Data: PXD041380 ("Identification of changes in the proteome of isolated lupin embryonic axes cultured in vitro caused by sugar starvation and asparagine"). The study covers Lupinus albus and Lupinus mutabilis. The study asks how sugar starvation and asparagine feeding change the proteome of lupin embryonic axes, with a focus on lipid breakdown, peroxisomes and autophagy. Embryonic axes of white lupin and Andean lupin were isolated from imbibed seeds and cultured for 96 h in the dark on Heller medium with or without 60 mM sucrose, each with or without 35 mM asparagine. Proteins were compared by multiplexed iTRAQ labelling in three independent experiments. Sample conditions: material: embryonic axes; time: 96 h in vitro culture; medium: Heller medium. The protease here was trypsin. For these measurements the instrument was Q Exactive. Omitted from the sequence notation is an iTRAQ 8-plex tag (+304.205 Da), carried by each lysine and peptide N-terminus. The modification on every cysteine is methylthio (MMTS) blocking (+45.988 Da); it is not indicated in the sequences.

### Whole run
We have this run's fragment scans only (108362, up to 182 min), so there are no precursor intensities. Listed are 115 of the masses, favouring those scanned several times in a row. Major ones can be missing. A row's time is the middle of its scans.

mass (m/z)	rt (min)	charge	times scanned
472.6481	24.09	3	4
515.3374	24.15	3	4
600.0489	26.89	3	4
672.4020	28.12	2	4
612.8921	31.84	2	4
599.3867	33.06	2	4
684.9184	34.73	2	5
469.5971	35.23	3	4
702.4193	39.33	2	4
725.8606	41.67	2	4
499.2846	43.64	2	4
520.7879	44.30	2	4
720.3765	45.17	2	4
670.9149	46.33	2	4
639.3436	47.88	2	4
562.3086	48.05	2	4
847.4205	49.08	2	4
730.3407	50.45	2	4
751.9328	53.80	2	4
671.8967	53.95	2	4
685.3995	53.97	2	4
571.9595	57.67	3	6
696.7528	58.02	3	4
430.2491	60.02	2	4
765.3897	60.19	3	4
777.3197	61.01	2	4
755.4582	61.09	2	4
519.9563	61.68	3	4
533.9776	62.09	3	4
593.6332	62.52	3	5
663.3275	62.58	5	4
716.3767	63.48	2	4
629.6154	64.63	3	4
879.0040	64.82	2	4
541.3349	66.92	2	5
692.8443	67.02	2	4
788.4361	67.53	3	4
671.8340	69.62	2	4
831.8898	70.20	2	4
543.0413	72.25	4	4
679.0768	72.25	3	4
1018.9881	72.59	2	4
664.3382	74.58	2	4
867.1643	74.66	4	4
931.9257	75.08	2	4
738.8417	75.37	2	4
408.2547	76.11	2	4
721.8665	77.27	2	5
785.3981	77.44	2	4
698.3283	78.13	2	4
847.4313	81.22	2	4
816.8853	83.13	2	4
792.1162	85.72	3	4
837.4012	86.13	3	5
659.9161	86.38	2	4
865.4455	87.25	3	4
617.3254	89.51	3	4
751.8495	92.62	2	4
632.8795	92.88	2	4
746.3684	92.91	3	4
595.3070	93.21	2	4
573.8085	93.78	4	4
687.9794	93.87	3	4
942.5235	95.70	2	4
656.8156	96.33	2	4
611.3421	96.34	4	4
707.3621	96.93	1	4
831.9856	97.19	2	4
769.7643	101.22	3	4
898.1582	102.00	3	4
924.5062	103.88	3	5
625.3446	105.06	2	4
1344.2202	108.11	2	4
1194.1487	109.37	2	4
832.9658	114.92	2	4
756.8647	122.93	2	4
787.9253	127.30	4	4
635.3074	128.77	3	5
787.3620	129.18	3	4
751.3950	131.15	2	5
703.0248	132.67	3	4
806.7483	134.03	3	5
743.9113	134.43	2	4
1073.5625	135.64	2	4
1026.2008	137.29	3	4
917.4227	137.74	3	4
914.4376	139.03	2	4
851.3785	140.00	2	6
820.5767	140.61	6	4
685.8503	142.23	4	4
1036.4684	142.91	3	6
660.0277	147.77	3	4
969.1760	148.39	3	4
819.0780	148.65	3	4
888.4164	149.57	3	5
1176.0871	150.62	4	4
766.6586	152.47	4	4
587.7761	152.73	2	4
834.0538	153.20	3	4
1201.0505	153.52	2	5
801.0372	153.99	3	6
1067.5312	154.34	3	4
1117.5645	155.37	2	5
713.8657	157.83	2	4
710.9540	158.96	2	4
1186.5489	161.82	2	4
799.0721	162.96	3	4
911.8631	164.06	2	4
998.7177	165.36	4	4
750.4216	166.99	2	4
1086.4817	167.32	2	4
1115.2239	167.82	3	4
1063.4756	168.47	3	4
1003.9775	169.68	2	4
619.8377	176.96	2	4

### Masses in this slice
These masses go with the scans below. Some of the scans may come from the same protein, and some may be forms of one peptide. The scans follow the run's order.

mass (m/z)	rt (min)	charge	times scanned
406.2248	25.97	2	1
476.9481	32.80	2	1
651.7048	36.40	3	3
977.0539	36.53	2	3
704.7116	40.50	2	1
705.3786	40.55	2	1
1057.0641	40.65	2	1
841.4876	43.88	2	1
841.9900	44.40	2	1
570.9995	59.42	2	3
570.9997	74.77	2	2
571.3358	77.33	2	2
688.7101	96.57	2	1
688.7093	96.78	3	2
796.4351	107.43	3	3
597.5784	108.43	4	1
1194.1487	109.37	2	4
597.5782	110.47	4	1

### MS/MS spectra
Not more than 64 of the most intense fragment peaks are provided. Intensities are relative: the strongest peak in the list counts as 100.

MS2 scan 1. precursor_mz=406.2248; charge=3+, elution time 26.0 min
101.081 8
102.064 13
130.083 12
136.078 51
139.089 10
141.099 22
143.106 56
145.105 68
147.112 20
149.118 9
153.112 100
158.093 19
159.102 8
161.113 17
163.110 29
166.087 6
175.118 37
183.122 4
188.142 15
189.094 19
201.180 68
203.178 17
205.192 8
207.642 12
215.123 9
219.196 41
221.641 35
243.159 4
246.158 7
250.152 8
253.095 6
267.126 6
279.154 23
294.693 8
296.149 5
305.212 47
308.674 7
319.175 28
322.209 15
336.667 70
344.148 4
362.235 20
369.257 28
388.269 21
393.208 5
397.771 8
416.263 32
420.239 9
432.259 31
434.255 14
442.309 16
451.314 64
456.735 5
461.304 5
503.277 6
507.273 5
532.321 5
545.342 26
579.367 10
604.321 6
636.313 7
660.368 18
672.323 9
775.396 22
Fragment ions:
  175.118 y1+ +R
  319.175 y3+ +SG
  432.259 y4+ +L
  545.342 y5+ +L
  660.368 y6+ +D
  775.396 y7+ +D
  221.641 b1++ +H
  279.154 b2++ +D
  672.323 b3+ +D
  336.667 b3++
  393.208 b4++ +L
  158.093 y1-NH3+
  344.148 int. DDL
  305.212 tag ion
Likeliest peptide: HDDLLSGR (almost certain, 99%)
Protein: Putative GAT domain-containing protein (Lalb_Chr08g0237771, A0A6A4Q5A7, Lupinus albus)

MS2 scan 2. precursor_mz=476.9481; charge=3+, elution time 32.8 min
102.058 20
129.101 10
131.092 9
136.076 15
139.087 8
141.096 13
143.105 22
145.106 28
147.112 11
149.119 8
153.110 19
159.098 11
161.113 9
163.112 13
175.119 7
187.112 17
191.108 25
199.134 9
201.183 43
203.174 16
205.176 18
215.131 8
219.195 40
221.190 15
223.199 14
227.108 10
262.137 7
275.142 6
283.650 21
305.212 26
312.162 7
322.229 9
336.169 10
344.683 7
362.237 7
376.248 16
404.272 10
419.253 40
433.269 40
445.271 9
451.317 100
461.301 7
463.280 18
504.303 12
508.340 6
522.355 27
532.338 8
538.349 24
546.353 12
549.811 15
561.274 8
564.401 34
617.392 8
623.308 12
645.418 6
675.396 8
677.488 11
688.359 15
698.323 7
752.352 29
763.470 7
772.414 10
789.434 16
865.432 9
Fragment ions:
  451.317 y1+ +K
  564.401 y2+ +L
  677.488 y3+ +I
  419.253 b1+ +N
  623.308 b3+ +M(+15.99)G
  752.352 b4+ +E
  865.432 b5+ +I
  688.359 b4-CH4SO+
  305.212 tag ion
Likeliest peptide: NM(+15.99)GEILK (more likely than not, 70%)
Protein: Putative 2-iminobutanoate/2-iminopropanoate deaminase (Lalb_Chr15g0081161, A0A6A5PAN5, Lupinus albus), if the peptide is right

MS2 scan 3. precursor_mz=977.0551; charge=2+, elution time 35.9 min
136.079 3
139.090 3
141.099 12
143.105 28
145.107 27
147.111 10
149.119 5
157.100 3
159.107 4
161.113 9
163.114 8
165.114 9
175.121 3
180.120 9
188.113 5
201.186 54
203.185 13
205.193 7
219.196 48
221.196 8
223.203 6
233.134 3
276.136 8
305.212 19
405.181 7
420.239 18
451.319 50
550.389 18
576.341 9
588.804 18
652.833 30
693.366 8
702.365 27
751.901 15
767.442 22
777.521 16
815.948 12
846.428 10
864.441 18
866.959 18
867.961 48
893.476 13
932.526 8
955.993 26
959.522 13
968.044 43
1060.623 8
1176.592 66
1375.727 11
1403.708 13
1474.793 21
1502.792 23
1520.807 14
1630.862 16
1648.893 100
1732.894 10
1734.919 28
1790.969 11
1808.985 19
Fragment ions:
  451.319 y1+ +K
  550.389 y2+ +V
  777.521 y4+ +QV
  1060.623 y7+ +PAD
  767.442 y11++
  420.239 b1+ +D
  576.341 b2+ +R
  893.476 b5+ +GPY
  1176.592 b8+ +PAD
  588.804 b8++
  652.833 b9++ +Q
  1403.708 b10+ +V
  702.365 b10++
  1502.792 b11+ +V
  751.901 b11++
  693.366 b10-H2O++
  1375.727 a10+
  1474.793 a11+
  968.044 p-H2O++
  305.212 tag ion
Likeliest peptide: DRGPYPADQVVK (almost certain, 99%)
Protein: Putative nucleophile aminohydrolase (Lalb_Chr20g0109741, A0A6A5N1S0, Lupinus albus)

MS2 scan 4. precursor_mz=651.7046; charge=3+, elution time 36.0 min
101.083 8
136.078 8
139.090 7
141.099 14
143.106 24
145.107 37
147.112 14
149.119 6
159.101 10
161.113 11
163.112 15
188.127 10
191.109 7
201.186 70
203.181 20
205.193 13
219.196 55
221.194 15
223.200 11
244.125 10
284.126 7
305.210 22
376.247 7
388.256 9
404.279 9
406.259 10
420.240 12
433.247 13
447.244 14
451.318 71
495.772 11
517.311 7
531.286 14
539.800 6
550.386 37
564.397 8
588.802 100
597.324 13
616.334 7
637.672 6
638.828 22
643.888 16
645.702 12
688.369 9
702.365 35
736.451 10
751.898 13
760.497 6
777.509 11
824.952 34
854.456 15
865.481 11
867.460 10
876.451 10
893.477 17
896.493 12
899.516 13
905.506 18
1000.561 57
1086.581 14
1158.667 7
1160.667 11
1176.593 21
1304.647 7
The same neutral mass as scan 3, at another charge and at about the same time. Recurring here: scan 3's b5+, b8+, b8++, b10++, b11++, y1+, y2+ and y4+.
Fragment ions:
  451.318 y1+ +K
  550.386 y2+ +V
  777.509 y4+ +QV
  420.240 b1+ +D
  893.477 b5+
  447.244 b5++
  495.772 b6++ +P
  531.286 b7++ +A
  1176.593 b8+ +D
  588.802 b8++
  1304.647 b9+ +Q
  702.365 b10++ +V
  751.898 b11++ +V
  760.497 y4-NH3+
  616.334 b3-NH3+
  876.451 b5-NH3+
  865.481 a5+
  645.702 p-H2O+++
  284.126 int. PAD
  136.078 immonium Y
  305.210 tag ion
Likeliest peptide: DRGPYPADQVVK (almost certain, 99%)
Protein: Putative nucleophile aminohydrolase (Lalb_Chr20g0109741, A0A6A5N1S0, Lupinus albus)

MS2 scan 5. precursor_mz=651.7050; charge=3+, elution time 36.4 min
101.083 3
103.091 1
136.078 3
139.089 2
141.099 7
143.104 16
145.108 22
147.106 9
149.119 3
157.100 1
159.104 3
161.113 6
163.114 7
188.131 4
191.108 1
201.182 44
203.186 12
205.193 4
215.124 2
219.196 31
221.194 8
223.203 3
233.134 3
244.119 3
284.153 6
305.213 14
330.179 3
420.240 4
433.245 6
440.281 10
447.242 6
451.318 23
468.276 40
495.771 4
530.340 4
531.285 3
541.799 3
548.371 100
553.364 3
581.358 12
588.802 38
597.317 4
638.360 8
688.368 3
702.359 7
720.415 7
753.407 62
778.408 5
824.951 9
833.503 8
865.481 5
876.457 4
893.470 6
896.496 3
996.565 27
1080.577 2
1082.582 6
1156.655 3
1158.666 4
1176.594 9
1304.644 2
The same precursor as scan 4 and at about the same time. Recurring here: that scan's b5++, b6++, b7++, b8+, b8++, b9+, b10++ and y1+.
Fragment ions:
  451.318 y1+ +K
  420.240 b1+ +D
  893.470 b5+
  447.242 b5++
  495.771 b6++ +P
  531.285 b7++ +A
  1176.594 b8+ +D
  588.802 b8++
  1304.644 b9+ +Q
  702.359 b10++ +V
  876.457 b5-NH3+
  865.481 a5+
  136.078 immonium Y
  305.213 tag ion
Likeliest peptide: DRGPYPADQVVK (almost certain, 99%)
Protein: Putative nucleophile aminohydrolase (Lalb_Chr20g0109741, A0A6A5N1S0, Lupinus albus)

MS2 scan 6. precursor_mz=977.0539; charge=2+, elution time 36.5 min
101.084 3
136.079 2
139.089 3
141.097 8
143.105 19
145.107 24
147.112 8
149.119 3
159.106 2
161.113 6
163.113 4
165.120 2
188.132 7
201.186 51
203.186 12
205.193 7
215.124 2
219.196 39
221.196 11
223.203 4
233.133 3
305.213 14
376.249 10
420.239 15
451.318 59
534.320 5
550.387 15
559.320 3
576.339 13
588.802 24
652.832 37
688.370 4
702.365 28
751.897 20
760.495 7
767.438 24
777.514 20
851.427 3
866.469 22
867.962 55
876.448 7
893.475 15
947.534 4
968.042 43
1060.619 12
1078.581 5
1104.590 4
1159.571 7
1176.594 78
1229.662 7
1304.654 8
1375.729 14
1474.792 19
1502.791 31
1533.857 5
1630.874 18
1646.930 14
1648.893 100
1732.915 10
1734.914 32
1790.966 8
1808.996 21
The same neutral mass as scan 5, at another charge and at about the same time. The peaks in common include scan 5's b1+, b5+, b8+, b8++, b9+, b10++ and y1+.
Fragment ions:
  451.318 y1+ +K
  550.387 y2+ +V
  777.514 y4+ +QV
  1533.857 y11+
  767.438 y11++
  420.239 b1+ +D
  576.339 b2+ +R
  893.475 b5+ +GPY
  1176.594 b8+ +PAD
  588.802 b8++
  1304.654 b9+ +Q
  652.832 b9++
  702.365 b10++ +V
  1502.791 b11+ +V
  751.897 b11++
  876.448 b5-NH3+
  1159.571 b8-NH3+
  1474.792 a11+
  968.042 p-H2O++
  305.213 tag ion
Likeliest peptide: DRGPYPADQVVK (almost certain, 99%)
Protein: Putative nucleophile aminohydrolase (Lalb_Chr20g0109741, A0A6A5N1S0, Lupinus albus)

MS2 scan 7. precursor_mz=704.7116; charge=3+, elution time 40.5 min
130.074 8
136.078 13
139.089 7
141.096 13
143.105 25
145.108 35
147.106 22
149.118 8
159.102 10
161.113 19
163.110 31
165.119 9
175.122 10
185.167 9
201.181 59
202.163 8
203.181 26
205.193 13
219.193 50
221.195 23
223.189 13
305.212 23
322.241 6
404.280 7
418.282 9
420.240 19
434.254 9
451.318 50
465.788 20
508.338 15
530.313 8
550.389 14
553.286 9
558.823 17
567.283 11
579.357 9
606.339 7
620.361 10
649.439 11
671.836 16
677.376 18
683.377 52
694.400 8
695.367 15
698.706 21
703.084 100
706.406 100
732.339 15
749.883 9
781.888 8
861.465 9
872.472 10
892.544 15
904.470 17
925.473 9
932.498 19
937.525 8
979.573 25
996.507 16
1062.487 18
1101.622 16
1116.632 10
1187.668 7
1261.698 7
Fragment ions:
  451.318 y1+ +K
  550.389 y2+ +V
  892.544 y6+
  979.573 y7+ +S
  1116.632 y8+ +H
  558.823 y8++
  1187.668 y9+ +A
  420.240 b1+ +D
  620.361 b3+ +SL
  925.473 b6+ +SM(+15.99)A
  996.507 b7+ +A
  567.283 b8++ +H
  732.339 b12++
  781.888 b13++ +V
  861.465 b6-CH4SO+
  932.498 b7-CH4SO+
  683.377 p-CH4SO+++
  698.706 p-H2O+++
  305.212 tag ion
Likeliest peptide: DSLSM(+15.99)AAHSGGEVVK (almost certain, 99%)
Protein: phosphoribosylformylglycinamidine synthase (Lalb_Chr15g0084621, A0A6A5PD19, Lupinus albus)

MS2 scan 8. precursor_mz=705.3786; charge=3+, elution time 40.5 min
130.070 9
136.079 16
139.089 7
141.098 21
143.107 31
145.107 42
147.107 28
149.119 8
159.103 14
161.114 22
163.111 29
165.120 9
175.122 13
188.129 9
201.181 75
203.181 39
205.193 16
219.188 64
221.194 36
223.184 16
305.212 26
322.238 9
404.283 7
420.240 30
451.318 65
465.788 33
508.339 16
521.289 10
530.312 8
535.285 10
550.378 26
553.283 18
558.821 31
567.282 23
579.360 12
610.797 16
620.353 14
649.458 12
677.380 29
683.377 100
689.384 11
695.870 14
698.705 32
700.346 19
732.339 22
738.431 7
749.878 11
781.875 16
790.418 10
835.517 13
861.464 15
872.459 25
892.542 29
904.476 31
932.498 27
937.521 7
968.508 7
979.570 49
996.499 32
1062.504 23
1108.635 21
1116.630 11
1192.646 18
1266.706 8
Fragment ions:
  451.318 y1+ +K
  649.458 y3+ +VV
  835.517 y5+ +GE
  892.542 y6+ +G
  979.570 y7+ +S
  1116.630 y8+ +H
  558.821 y8++
  420.240 b1+ +D
  620.353 b3+ +SL
  996.499 b7+
  567.282 b8++ +H
  610.797 b9++ +S
  732.339 b12++ +GGE
  781.875 b13++ +V
  689.384 b4-H2O+
  861.464 b6-CH4SO+
  932.498 b7-CH4SO+
  968.508 a7+
  683.377 p-CH4SO+++
  698.705 p-H2O+++
  305.212 tag ion
Likeliest peptide: DSLSM(+15.99)AAHSGGEVVK with an M+2 precursor (almost certain, 99%)
Protein: phosphoribosylformylglycinamidine synthase (Lalb_Chr15g0084621, A0A6A5PD19, Lupinus albus)

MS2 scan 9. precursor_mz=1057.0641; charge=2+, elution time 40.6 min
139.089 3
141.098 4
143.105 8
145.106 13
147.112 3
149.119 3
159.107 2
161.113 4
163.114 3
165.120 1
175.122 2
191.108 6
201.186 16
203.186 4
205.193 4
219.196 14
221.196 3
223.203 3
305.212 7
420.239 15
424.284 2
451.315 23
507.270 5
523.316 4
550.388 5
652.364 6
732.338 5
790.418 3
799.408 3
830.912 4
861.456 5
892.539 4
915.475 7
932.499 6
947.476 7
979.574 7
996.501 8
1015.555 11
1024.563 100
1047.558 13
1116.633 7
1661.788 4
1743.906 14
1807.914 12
Fragment ions:
  451.315 y1+ +K
  550.388 y2+ +V
  892.539 y6+
  979.574 y7+ +S
  1116.633 y8+ +H
  420.239 b1+ +D
  507.270 b2+ +S
  996.501 b7+
  732.338 b12++
  1661.788 b14+ +VV
  790.418 b5-CH4SO+
  861.456 b6-CH4SO+
  932.499 b7-CH4SO+
  1024.563 p-CH4SO++
  1047.558 p-H2O++
  305.212 tag ion
Likeliest peptide: DSLSM(+15.99)AAHSGGEVVK with an M+1 precursor (almost certain, 99%)
Protein: phosphoribosylformylglycinamidine synthase (Lalb_Chr15g0084621, A0A6A5PD19, Lupinus albus)

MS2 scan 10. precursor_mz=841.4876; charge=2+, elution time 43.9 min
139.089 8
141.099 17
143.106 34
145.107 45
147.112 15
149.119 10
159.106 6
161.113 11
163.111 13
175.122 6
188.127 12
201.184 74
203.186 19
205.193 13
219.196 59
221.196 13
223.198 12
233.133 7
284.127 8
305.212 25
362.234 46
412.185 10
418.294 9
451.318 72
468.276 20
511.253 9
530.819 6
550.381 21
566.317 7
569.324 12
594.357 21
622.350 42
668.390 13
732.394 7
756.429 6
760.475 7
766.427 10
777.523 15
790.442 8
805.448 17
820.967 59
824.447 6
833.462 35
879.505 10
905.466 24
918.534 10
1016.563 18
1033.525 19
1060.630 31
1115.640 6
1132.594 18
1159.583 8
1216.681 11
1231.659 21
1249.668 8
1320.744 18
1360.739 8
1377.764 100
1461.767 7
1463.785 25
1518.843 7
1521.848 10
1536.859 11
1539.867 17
Against scan 4, this peptide measures about 271.13 Da lighter. Recurring here: that scan's y1+ and y2+. Shifted by that mass: that scan's b5+ to 622.350 (b3+ here), b8+ to 905.466 (b6+ here), b9+ to 1033.525 (b7+ here).
Fragment ions:
  451.318 y1+ +K
  550.381 y2+ +V
  1060.630 y7+
  530.819 y7++
  1320.744 y9+ +PY
  362.234 b1+ +G
  622.350 b3+ +PY
  790.442 b5+ +PA
  905.466 b6+ +D
  1033.525 b7+ +Q
  1132.594 b8+ +V
  1231.659 b9+ +V
  594.357 a3+
  412.185 int. PADQ
  511.253 int. PADQV
  305.212 tag ion
Likeliest peptide: GPYPADQVVK (almost certain, 99%)
Protein: Putative nucleophile aminohydrolase (Lalb_Chr20g0109741, A0A6A5N1S0, Lupinus albus)
Apparently also in the isolation window: YTVHIEADK [z=2] - b2+ 569.324, b3+ 668.390, y4+ 766.427, b4+ 805.448, y5+ 879.505, b5+ 918.534, y6+ 1016.563, y7+ 1115.640, y8+ 1216.681

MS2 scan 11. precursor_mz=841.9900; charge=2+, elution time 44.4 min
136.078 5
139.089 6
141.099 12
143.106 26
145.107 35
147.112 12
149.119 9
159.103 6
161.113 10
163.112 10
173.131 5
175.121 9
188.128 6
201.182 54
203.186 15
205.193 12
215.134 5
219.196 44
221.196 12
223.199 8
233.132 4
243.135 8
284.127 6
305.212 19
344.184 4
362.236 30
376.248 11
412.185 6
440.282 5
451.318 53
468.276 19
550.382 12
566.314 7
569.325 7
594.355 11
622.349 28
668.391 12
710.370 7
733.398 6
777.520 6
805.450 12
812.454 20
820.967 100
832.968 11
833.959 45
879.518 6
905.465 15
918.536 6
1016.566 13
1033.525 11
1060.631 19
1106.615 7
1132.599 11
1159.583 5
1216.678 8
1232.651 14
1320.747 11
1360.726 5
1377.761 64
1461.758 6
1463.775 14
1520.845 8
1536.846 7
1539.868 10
Fragment ions:
  451.318 y1+ +K
  550.382 y2+ +V
  777.520 y4+ +QV
  1060.631 y7+ +PAD
  1320.747 y9+ +PY
  362.236 b1+ +G
  622.349 b3+ +PY
  905.465 b6+ +PAD
  1033.525 b7+ +Q
  1132.599 b8+ +V
  594.355 a3+
  284.127 int. PAD
  412.185 int. PADQ
  136.078 immonium Y
  305.212 tag ion
Likeliest peptide: GPYPADQVVK with an M+1 precursor (almost certain, 99%)
Protein: Putative nucleophile aminohydrolase (Lalb_Chr20g0109741, A0A6A5N1S0, Lupinus albus)

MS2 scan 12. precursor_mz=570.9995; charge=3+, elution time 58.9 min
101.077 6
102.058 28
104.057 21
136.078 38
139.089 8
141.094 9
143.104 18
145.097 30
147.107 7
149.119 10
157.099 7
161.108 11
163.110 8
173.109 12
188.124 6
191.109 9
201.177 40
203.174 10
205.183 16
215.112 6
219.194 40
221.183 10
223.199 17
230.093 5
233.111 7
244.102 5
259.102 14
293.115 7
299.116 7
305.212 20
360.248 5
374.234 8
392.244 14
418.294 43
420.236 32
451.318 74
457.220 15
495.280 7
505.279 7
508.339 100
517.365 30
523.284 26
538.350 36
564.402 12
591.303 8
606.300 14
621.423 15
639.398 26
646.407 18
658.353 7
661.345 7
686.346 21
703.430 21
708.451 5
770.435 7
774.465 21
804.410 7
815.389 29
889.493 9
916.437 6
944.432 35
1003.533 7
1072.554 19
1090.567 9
Fragment ions:
  451.318 y1+ +K
  564.402 y2+ +L
  621.423 y3+ +G
  708.451 y4+ +S
  420.236 b1+ +D
  646.407 b3+ +LI
  889.493 b5+ +NE
  1003.533 b6+ +N
  1090.567 b7+ +S
  1072.554 b7-H2O+
  392.244 a1+
  305.212 tag ion
Likeliest peptide: DLINENSGLK (highly likely, 95%)
Protein: Putative EEIG1/EHBP1 domain-containing protein (Lalb_Chr23g0270731, A0A6A4NBD1, Lupinus albus)
Apparently also in the isolation window: SMYEEMTSK [z=3] - b2+ 523.284, y2+ 538.350, y3+ 639.398, b3+ 686.346, y4+ 770.435, b4+ 815.389, b5+ 944.432

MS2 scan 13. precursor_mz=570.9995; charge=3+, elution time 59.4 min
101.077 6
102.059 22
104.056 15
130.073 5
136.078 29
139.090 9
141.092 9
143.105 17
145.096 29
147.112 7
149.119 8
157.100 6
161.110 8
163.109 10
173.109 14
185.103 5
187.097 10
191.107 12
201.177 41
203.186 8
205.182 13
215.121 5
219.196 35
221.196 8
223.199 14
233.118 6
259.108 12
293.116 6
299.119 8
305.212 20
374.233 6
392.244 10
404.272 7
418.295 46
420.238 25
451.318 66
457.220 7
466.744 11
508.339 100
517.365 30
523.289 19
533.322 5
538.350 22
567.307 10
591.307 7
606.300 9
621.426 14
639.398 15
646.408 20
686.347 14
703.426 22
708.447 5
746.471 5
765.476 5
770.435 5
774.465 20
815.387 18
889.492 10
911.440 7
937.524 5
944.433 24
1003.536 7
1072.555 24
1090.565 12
Same precursor as scan 12. Shared peaks include that scan's b1+, b3+, b5+, b6+, b7+, y1+, y3+ and y4+.
Fragment ions:
  451.318 y1+ +K
  621.426 y3+ +GL
  708.447 y4+ +S
  420.238 b1+ +D
  533.322 b2+ +L
  646.408 b3+ +I
  889.492 b5+ +NE
  1003.536 b6+ +N
  1090.565 b7+ +S
  1072.555 b7-H2O+
  392.244 a1+
  305.212 tag ion
Likeliest peptide: DLINENSGLK (highly likely, 90%)
Protein: Putative EEIG1/EHBP1 domain-containing protein (Lalb_Chr23g0270731, A0A6A4NBD1, Lupinus albus)
Apparently also in the isolation window: SMYEEMTSK [z=3] - y2+ 538.350, y3+ 639.398, b3+ 686.347, y4+ 770.435, b4+ 815.387, b5+ 944.433

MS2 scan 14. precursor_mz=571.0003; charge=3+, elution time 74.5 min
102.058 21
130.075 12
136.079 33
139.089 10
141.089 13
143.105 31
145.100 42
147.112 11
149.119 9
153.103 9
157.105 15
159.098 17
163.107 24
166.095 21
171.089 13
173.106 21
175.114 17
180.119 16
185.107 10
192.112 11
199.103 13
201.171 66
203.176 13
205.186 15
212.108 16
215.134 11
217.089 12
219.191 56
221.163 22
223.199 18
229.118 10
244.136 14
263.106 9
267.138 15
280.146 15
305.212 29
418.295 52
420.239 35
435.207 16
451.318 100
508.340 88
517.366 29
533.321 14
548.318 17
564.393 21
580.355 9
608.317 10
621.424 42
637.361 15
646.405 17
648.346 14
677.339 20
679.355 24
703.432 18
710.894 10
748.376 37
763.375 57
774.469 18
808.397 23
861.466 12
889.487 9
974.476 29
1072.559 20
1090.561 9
Same precursor as scan 12, but 16 min later. Recurring here: scan 12's b1+, b3+, b5+, b7+, y1+, y2+ and y3+.
Fragment ions:
  451.318 y1+ +K
  564.393 y2+ +L
  621.424 y3+ +G
  420.239 b1+ +D
  533.321 b2+ +L
  646.405 b3+ +I
  889.487 b5+ +NE
  1090.561 b7+ +NS
  1072.559 b7-H2O+
  305.212 tag ion
Likeliest peptide: DLINENSGLK (highly likely, 95%)
Protein: Putative EEIG1/EHBP1 domain-containing protein (Lalb_Chr23g0270731, A0A6A4NBD1, Lupinus albus)

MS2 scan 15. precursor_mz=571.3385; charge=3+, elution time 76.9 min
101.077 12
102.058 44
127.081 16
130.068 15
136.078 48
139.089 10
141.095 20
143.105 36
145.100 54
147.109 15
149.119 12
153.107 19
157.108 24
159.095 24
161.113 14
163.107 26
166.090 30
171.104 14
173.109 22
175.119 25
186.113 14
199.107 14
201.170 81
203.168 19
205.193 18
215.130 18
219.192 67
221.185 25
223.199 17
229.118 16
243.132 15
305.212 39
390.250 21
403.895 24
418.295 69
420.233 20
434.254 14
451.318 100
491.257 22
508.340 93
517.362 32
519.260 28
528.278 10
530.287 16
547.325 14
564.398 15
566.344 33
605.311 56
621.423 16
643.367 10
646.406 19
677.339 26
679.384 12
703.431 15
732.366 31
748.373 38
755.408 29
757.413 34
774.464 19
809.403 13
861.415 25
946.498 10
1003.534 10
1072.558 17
Fragment ions:
  451.318 y1+ +K
  564.398 y2+ +L
  621.423 y3+ +G
  420.233 b1+ +D
  646.406 b3+ +LI
  1003.534 b6+ +NEN
  1072.558 b7-H2O+
  305.212 tag ion
Likeliest peptide: DLINENSGLK with an M+1 precursor (more likely than not, 65%)
Protein: Putative EEIG1/EHBP1 domain-containing protein (Lalb_Chr23g0270731, A0A6A4NBD1, Lupinus albus), if the peptide is right

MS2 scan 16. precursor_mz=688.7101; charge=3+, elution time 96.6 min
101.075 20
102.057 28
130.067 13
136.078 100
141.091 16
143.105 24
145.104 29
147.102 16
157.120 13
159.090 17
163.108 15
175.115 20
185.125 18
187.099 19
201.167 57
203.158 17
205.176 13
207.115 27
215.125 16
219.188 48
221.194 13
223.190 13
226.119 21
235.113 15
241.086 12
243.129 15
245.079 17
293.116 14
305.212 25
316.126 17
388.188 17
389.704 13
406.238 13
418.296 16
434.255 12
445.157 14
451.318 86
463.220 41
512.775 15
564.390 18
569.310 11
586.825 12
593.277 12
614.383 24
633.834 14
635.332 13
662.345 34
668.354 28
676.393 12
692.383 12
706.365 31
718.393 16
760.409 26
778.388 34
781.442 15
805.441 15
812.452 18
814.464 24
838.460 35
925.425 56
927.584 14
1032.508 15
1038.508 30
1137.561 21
Fragment ions:
  451.318 y1+ +K
  614.383 y2+ +Y
  814.464 y4+ +EA
  778.388 b5+
  925.425 b6+ +M(+15.99)
  1038.508 b7+ +L
  136.078 immonium Y
  305.212 tag ion
Likeliest peptide: GTDEAM(+15.99)LVIEAYK (almost certain, 99%)
Protein: Putative nucleophile aminohydrolase (Lalb_Chr20g0109741, A0A6A5N1S0, Lupinus albus)

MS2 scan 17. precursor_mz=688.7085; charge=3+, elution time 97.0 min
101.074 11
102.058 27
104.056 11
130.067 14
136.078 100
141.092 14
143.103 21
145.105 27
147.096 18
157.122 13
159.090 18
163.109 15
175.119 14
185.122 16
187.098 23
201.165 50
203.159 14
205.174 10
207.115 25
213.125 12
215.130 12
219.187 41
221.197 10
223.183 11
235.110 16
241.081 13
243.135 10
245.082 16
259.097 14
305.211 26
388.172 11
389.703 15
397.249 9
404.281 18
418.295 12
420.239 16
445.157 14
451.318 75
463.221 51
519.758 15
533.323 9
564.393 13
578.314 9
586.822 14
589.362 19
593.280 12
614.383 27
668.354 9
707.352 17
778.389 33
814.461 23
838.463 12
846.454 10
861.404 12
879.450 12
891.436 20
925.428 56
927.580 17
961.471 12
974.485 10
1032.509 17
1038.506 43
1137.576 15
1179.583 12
The same precursor as scan 16 and at about the same time. Shared peaks include that scan's b5+, b6+, b7+, y1+, y2+ and y4+.
Fragment ions:
  451.318 y1+ +K
  614.383 y2+ +Y
  814.461 y4+ +EA
  578.314 b3+ +GTD
  707.352 b4+ +E
  778.389 b5+ +A
  925.428 b6+ +M(+15.99)
  1038.506 b7+ +L
  1137.576 b8+ +V
  136.078 immonium Y
  305.211 tag ion
Likeliest peptide: GTDEAM(+15.99)LVIEAYK (almost certain, 99%)
Protein: Putative nucleophile aminohydrolase (Lalb_Chr20g0109741, A0A6A5N1S0, Lupinus albus)

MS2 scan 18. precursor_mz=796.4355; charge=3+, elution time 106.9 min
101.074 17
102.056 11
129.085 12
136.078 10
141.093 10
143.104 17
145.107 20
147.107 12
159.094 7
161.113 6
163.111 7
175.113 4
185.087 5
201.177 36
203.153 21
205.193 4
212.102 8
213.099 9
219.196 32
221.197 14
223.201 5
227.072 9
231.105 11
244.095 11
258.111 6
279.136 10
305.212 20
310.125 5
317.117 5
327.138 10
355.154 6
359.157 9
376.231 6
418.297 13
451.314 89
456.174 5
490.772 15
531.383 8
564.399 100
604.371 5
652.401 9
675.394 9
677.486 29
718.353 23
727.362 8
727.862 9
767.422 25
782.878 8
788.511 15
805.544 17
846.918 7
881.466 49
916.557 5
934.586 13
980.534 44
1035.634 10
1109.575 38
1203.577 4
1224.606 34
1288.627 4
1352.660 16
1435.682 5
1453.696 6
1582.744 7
Fragment ions:
  451.314 y1+ +K
  564.399 y2+ +L
  677.486 y3+ +L
  805.544 y4+ +Q
  934.586 y5+ +E
  1035.634 y6+ +T
  652.401 b3+ +FIS
  767.422 b4+ +D
  881.466 b5+ +N
  980.534 b6+ +V
  1109.575 b7+ +E
  1224.606 b8+ +D
  1352.660 b9+ +Q
  1453.696 b10+ +T
  1582.744 b11+ +E
  788.511 y4-NH3+
  244.095 int. DQ
  359.157 int. QTE
  102.056 immonium E
  305.212 tag ion
Likeliest peptide: FISDNVEDQTEQLLK (about even, 50%) or FLSDNVEDQTEQLLK (about even, 50%)
Protein: Putative 2-iminobutanoate/2-iminopropanoate deaminase (Lalb_Chr15g0081161, A0A6A5PAN5, Lupinus albus)

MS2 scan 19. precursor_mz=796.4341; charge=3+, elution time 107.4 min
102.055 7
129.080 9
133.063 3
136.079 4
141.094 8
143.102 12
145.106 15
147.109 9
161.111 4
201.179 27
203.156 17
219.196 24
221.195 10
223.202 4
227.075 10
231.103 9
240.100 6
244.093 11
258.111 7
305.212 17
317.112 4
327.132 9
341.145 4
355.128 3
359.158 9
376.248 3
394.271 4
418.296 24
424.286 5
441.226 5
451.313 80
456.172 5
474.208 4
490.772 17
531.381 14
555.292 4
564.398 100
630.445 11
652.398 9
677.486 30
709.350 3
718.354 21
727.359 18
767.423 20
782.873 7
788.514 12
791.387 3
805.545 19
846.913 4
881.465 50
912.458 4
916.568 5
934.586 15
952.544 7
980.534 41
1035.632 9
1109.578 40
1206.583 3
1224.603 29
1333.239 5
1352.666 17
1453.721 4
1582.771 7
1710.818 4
Fragment ions:
  451.313 y1+ +K
  564.398 y2+ +L
  677.486 y3+ +L
  805.545 y4+ +Q
  934.586 y5+ +E
  1035.632 y6+ +T
  652.398 b3+ +FIS
  767.423 b4+ +D
  881.465 b5+ +N
  980.534 b6+ +V
  1109.578 b7+ +E
  1224.603 b8+ +D
  1352.666 b9+ +Q
  1453.721 b10+ +T
  1582.771 b11+ +E
  1710.818 b12+ +Q
  788.514 y4-NH3+
  916.568 y5-H2O+
  1206.583 b8-H2O+
  424.286 a1+
  952.544 a6+
  244.093 int. DQ
  341.145 int. QTE-H2O
  359.158 int. QTE
  102.055 immonium E
  305.212 tag ion
Likeliest peptide: FISDNVEDQTEQLLK (about even, 50%) or FLSDNVEDQTEQLLK (about even, 50%)
Protein: Putative 2-iminobutanoate/2-iminopropanoate deaminase (Lalb_Chr15g0081161, A0A6A5PAN5, Lupinus albus)

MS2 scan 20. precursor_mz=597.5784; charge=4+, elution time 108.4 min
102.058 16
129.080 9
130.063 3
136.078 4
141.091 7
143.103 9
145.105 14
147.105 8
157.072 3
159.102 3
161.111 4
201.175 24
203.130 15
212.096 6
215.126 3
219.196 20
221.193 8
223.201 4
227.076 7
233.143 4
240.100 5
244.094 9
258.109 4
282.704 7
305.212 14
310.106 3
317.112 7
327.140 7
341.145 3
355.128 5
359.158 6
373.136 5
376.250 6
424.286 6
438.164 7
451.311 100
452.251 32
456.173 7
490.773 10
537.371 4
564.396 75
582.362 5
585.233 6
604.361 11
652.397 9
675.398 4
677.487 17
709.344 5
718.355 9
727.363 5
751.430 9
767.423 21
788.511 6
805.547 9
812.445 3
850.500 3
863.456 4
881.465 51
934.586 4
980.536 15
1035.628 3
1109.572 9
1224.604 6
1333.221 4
Fragment ions:
  451.311 y1+ +K
  564.396 y2+ +L
  282.704 y2++
  677.487 y3+ +L
  805.547 y4+ +Q
  934.586 y5+ +E
  1035.628 y6+ +T
  652.397 b3+ +FIS
  767.423 b4+ +D
  881.465 b5+ +N
  980.536 b6+ +V
  1109.572 b7+ +E
  1224.604 b8+ +D
  788.511 y4-NH3+
  863.456 b5-H2O+
  424.286 a1+
  537.371 a2+
  240.100 int. EQ-H2O
  244.094 int. DQ
  258.109 int. EQ
  317.112 int. SDN
  341.145 int. QTE-H2O
  359.158 int. QTE
  373.136 int. EDQ
  305.212 tag ion
Likeliest peptide: FISDNVEDQTEQLLK (about even, 50%) or FLSDNVEDQTEQLLK (about even, 50%)
Protein: Putative 2-iminobutanoate/2-iminopropanoate deaminase (Lalb_Chr15g0081161, A0A6A5PAN5, Lupinus albus)

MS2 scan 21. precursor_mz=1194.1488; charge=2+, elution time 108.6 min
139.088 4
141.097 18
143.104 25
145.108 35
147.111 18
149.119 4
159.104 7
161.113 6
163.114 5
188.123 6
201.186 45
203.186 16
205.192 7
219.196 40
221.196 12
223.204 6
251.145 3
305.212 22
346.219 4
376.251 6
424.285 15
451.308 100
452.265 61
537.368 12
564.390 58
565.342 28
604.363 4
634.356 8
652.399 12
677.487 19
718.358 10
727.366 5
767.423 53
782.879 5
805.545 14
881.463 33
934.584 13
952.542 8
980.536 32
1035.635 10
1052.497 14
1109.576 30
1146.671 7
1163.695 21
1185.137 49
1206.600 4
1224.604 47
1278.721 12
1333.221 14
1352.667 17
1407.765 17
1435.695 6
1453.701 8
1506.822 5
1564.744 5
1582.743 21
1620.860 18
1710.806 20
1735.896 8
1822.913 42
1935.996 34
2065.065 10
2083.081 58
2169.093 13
Fragment ions:
  677.487 y3+ +LLK
  805.545 y4+ +Q
  934.584 y5+ +E
  1035.635 y6+ +T
  1163.695 y7+ +Q
  1278.721 y8+ +D
  1407.765 y9+ +E
  1506.822 y10+ +V
  1620.860 y11+ +N
  1735.896 y12+ +D
  1822.913 y13+ +S
  1935.996 y14+ +I
  652.399 b3+ +FIS
  767.423 b4+ +D
  881.463 b5+ +N
  980.536 b6+ +V
  1109.576 b7+ +E
  1224.604 b8+ +D
  1352.667 b9+ +Q
  1453.701 b10+ +T
  1582.743 b11+ +E
  1710.806 b12+ +Q
  1146.671 y7-NH3+
  1206.600 b8-H2O+
  1435.695 b10-H2O+
  1564.744 b11-H2O+
  424.285 a1+
  537.368 a2+
  952.542 a6+
  1185.137 p-H2O++
  305.212 tag ion
Likeliest peptide: FISDNVEDQTEQLLK (about even, 50%) or FLSDNVEDQTEQLLK (about even, 50%)
Protein: Putative 2-iminobutanoate/2-iminopropanoate deaminase (Lalb_Chr15g0081161, A0A6A5PAN5, Lupinus albus)

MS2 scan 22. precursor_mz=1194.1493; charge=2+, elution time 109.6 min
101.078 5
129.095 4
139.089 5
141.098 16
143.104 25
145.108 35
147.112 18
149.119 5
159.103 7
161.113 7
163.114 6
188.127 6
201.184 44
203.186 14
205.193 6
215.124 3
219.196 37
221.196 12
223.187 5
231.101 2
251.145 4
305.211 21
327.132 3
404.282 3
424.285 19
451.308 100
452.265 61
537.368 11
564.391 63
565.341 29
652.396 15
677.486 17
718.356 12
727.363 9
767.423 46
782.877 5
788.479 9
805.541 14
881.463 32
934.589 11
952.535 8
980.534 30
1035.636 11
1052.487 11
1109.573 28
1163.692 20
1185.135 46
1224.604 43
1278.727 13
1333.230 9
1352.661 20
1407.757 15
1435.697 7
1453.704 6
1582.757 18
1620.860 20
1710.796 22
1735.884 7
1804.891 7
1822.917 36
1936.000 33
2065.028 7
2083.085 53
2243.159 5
Fragment ions:
  677.486 y3+ +LLK
  805.541 y4+ +Q
  934.589 y5+ +E
  1035.636 y6+ +T
  1163.692 y7+ +Q
  1278.727 y8+ +D
  1407.757 y9+ +E
  1620.860 y11+ +NV
  1735.884 y12+ +D
  1822.917 y13+ +S
  1936.000 y14+ +I
  652.396 b3+ +FIS
  767.423 b4+ +D
  881.463 b5+ +N
  980.534 b6+ +V
  1109.573 b7+ +E
  1224.604 b8+ +D
  1352.661 b9+ +Q
  1453.704 b10+ +T
  1582.757 b11+ +E
  1710.796 b12+ +Q
  1435.697 b10-H2O+
  424.285 a1+
  537.368 a2+
  952.535 a6+
  1185.135 p-H2O++
  305.211 tag ion
Likeliest peptide: FISDNVEDQTEQLLK (about even, 50%) or FLSDNVEDQTEQLLK (about even, 50%)
Protein: Putative 2-iminobutanoate/2-iminopropanoate deaminase (Lalb_Chr15g0081161, A0A6A5PAN5, Lupinus albus)

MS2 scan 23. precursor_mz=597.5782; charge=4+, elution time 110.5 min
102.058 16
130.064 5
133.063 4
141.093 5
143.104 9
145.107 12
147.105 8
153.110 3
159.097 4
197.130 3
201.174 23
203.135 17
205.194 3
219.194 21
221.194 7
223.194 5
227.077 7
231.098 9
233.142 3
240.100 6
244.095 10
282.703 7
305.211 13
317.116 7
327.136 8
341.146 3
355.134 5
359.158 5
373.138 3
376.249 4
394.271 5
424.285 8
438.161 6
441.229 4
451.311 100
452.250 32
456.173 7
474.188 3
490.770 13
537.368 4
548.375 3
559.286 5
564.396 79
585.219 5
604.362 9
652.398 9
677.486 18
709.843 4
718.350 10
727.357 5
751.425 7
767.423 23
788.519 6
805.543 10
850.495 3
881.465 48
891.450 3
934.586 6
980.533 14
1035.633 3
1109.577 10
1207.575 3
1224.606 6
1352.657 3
Fragment ions:
  564.396 y2+ +LK
  282.703 y2++
  677.486 y3+ +L
  805.543 y4+ +Q
  934.586 y5+ +E
  1035.633 y6+ +T
  652.398 b3+ +FIS
  767.423 b4+ +D
  881.465 b5+ +N
  980.533 b6+ +V
  1109.577 b7+ +E
  1224.606 b8+ +D
  1352.657 b9+ +Q
  788.519 y4-NH3+
  1207.575 b8-NH3+
  424.285 a1+
  537.368 a2+
  231.098 int. TE
  341.146 int. QTE-H2O
  359.158 int. QTE
  305.211 tag ion
Likeliest peptide: FISDNVEDQTEQLLK (about even, 50%) or FLSDNVEDQTEQLLK (about even, 50%)
Protein: Putative 2-iminobutanoate/2-iminopropanoate deaminase (Lalb_Chr15g0081161, A0A6A5PAN5, Lupinus albus)

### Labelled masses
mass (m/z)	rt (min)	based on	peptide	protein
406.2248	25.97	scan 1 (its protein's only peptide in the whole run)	HDDLLSGR	Putative GAT domain-containing protein (A0A6A4Q5A7) (rests on one peptide)
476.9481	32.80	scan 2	NM(+15.99)GEILK (uncertain)	Putative 2-iminobutanoate/2-iminopropanoate deaminase (A0A6A5PAN5), if the peptide is right
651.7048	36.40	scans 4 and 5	DRGPYPADQVVK	Putative nucleophile aminohydrolase (A0A6A5N1S0)
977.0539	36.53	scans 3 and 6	DRGPYPADQVVK	Putative nucleophile aminohydrolase (A0A6A5N1S0)
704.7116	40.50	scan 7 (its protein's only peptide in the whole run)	DSLSM(+15.99)AAHSGGEVVK	phosphoribosylformylglycinamidine synthase (A0A6A5PD19) (rests on one peptide)
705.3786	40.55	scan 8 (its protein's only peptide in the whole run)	DSLSM(+15.99)AAHSGGEVVK with an M+2 precursor	phosphoribosylformylglycinamidine synthase (A0A6A5PD19) (rests on one peptide)
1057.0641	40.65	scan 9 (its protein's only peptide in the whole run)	DSLSM(+15.99)AAHSGGEVVK with an M+1 precursor	phosphoribosylformylglycinamidine synthase (A0A6A5PD19) (rests on one peptide)
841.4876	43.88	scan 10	GPYPADQVVK	Putative nucleophile aminohydrolase (A0A6A5N1S0)
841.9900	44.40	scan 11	GPYPADQVVK with an M+1 precursor	Putative nucleophile aminohydrolase (A0A6A5N1S0)
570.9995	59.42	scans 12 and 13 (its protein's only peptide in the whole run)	DLINENSGLK	Putative EEIG1/EHBP1 domain-containing protein (A0A6A4NBD1) (rests on one peptide)
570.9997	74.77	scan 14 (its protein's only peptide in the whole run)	DLINENSGLK	Putative EEIG1/EHBP1 domain-containing protein (A0A6A4NBD1) (rests on one peptide)
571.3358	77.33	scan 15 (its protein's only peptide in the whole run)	DLINENSGLK with an M+1 precursor (uncertain)	Putative EEIG1/EHBP1 domain-containing protein (A0A6A4NBD1), if the peptide is right (rests on one peptide)
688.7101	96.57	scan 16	GTDEAM(+15.99)LVIEAYK	Putative nucleophile aminohydrolase (A0A6A5N1S0)
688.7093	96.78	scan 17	GTDEAM(+15.99)LVIEAYK	Putative nucleophile aminohydrolase (A0A6A5N1S0)
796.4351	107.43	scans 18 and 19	FISDNVEDQTEQLLK (I or L uncertain)	Putative 2-iminobutanoate/2-iminopropanoate deaminase (A0A6A5PAN5)
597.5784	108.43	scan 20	FISDNVEDQTEQLLK (I or L uncertain)	Putative 2-iminobutanoate/2-iminopropanoate deaminase (A0A6A5PAN5)
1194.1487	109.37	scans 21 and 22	FISDNVEDQTEQLLK (I or L uncertain)	Putative 2-iminobutanoate/2-iminopropanoate deaminase (A0A6A5PAN5)
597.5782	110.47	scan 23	FISDNVEDQTEQLLK (I or L uncertain)	Putative 2-iminobutanoate/2-iminopropanoate deaminase (A0A6A5PAN5)

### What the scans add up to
- Scans 3, 4, 5, 6, 10, 11, 16 and 17: 3 peptides of Putative nucleophile aminohydrolase (Lalb_Chr20g0109741, A0A6A5N1S0, Lupinus albus). These scans cover residues 103-115 and 119-130 of its 255 residues.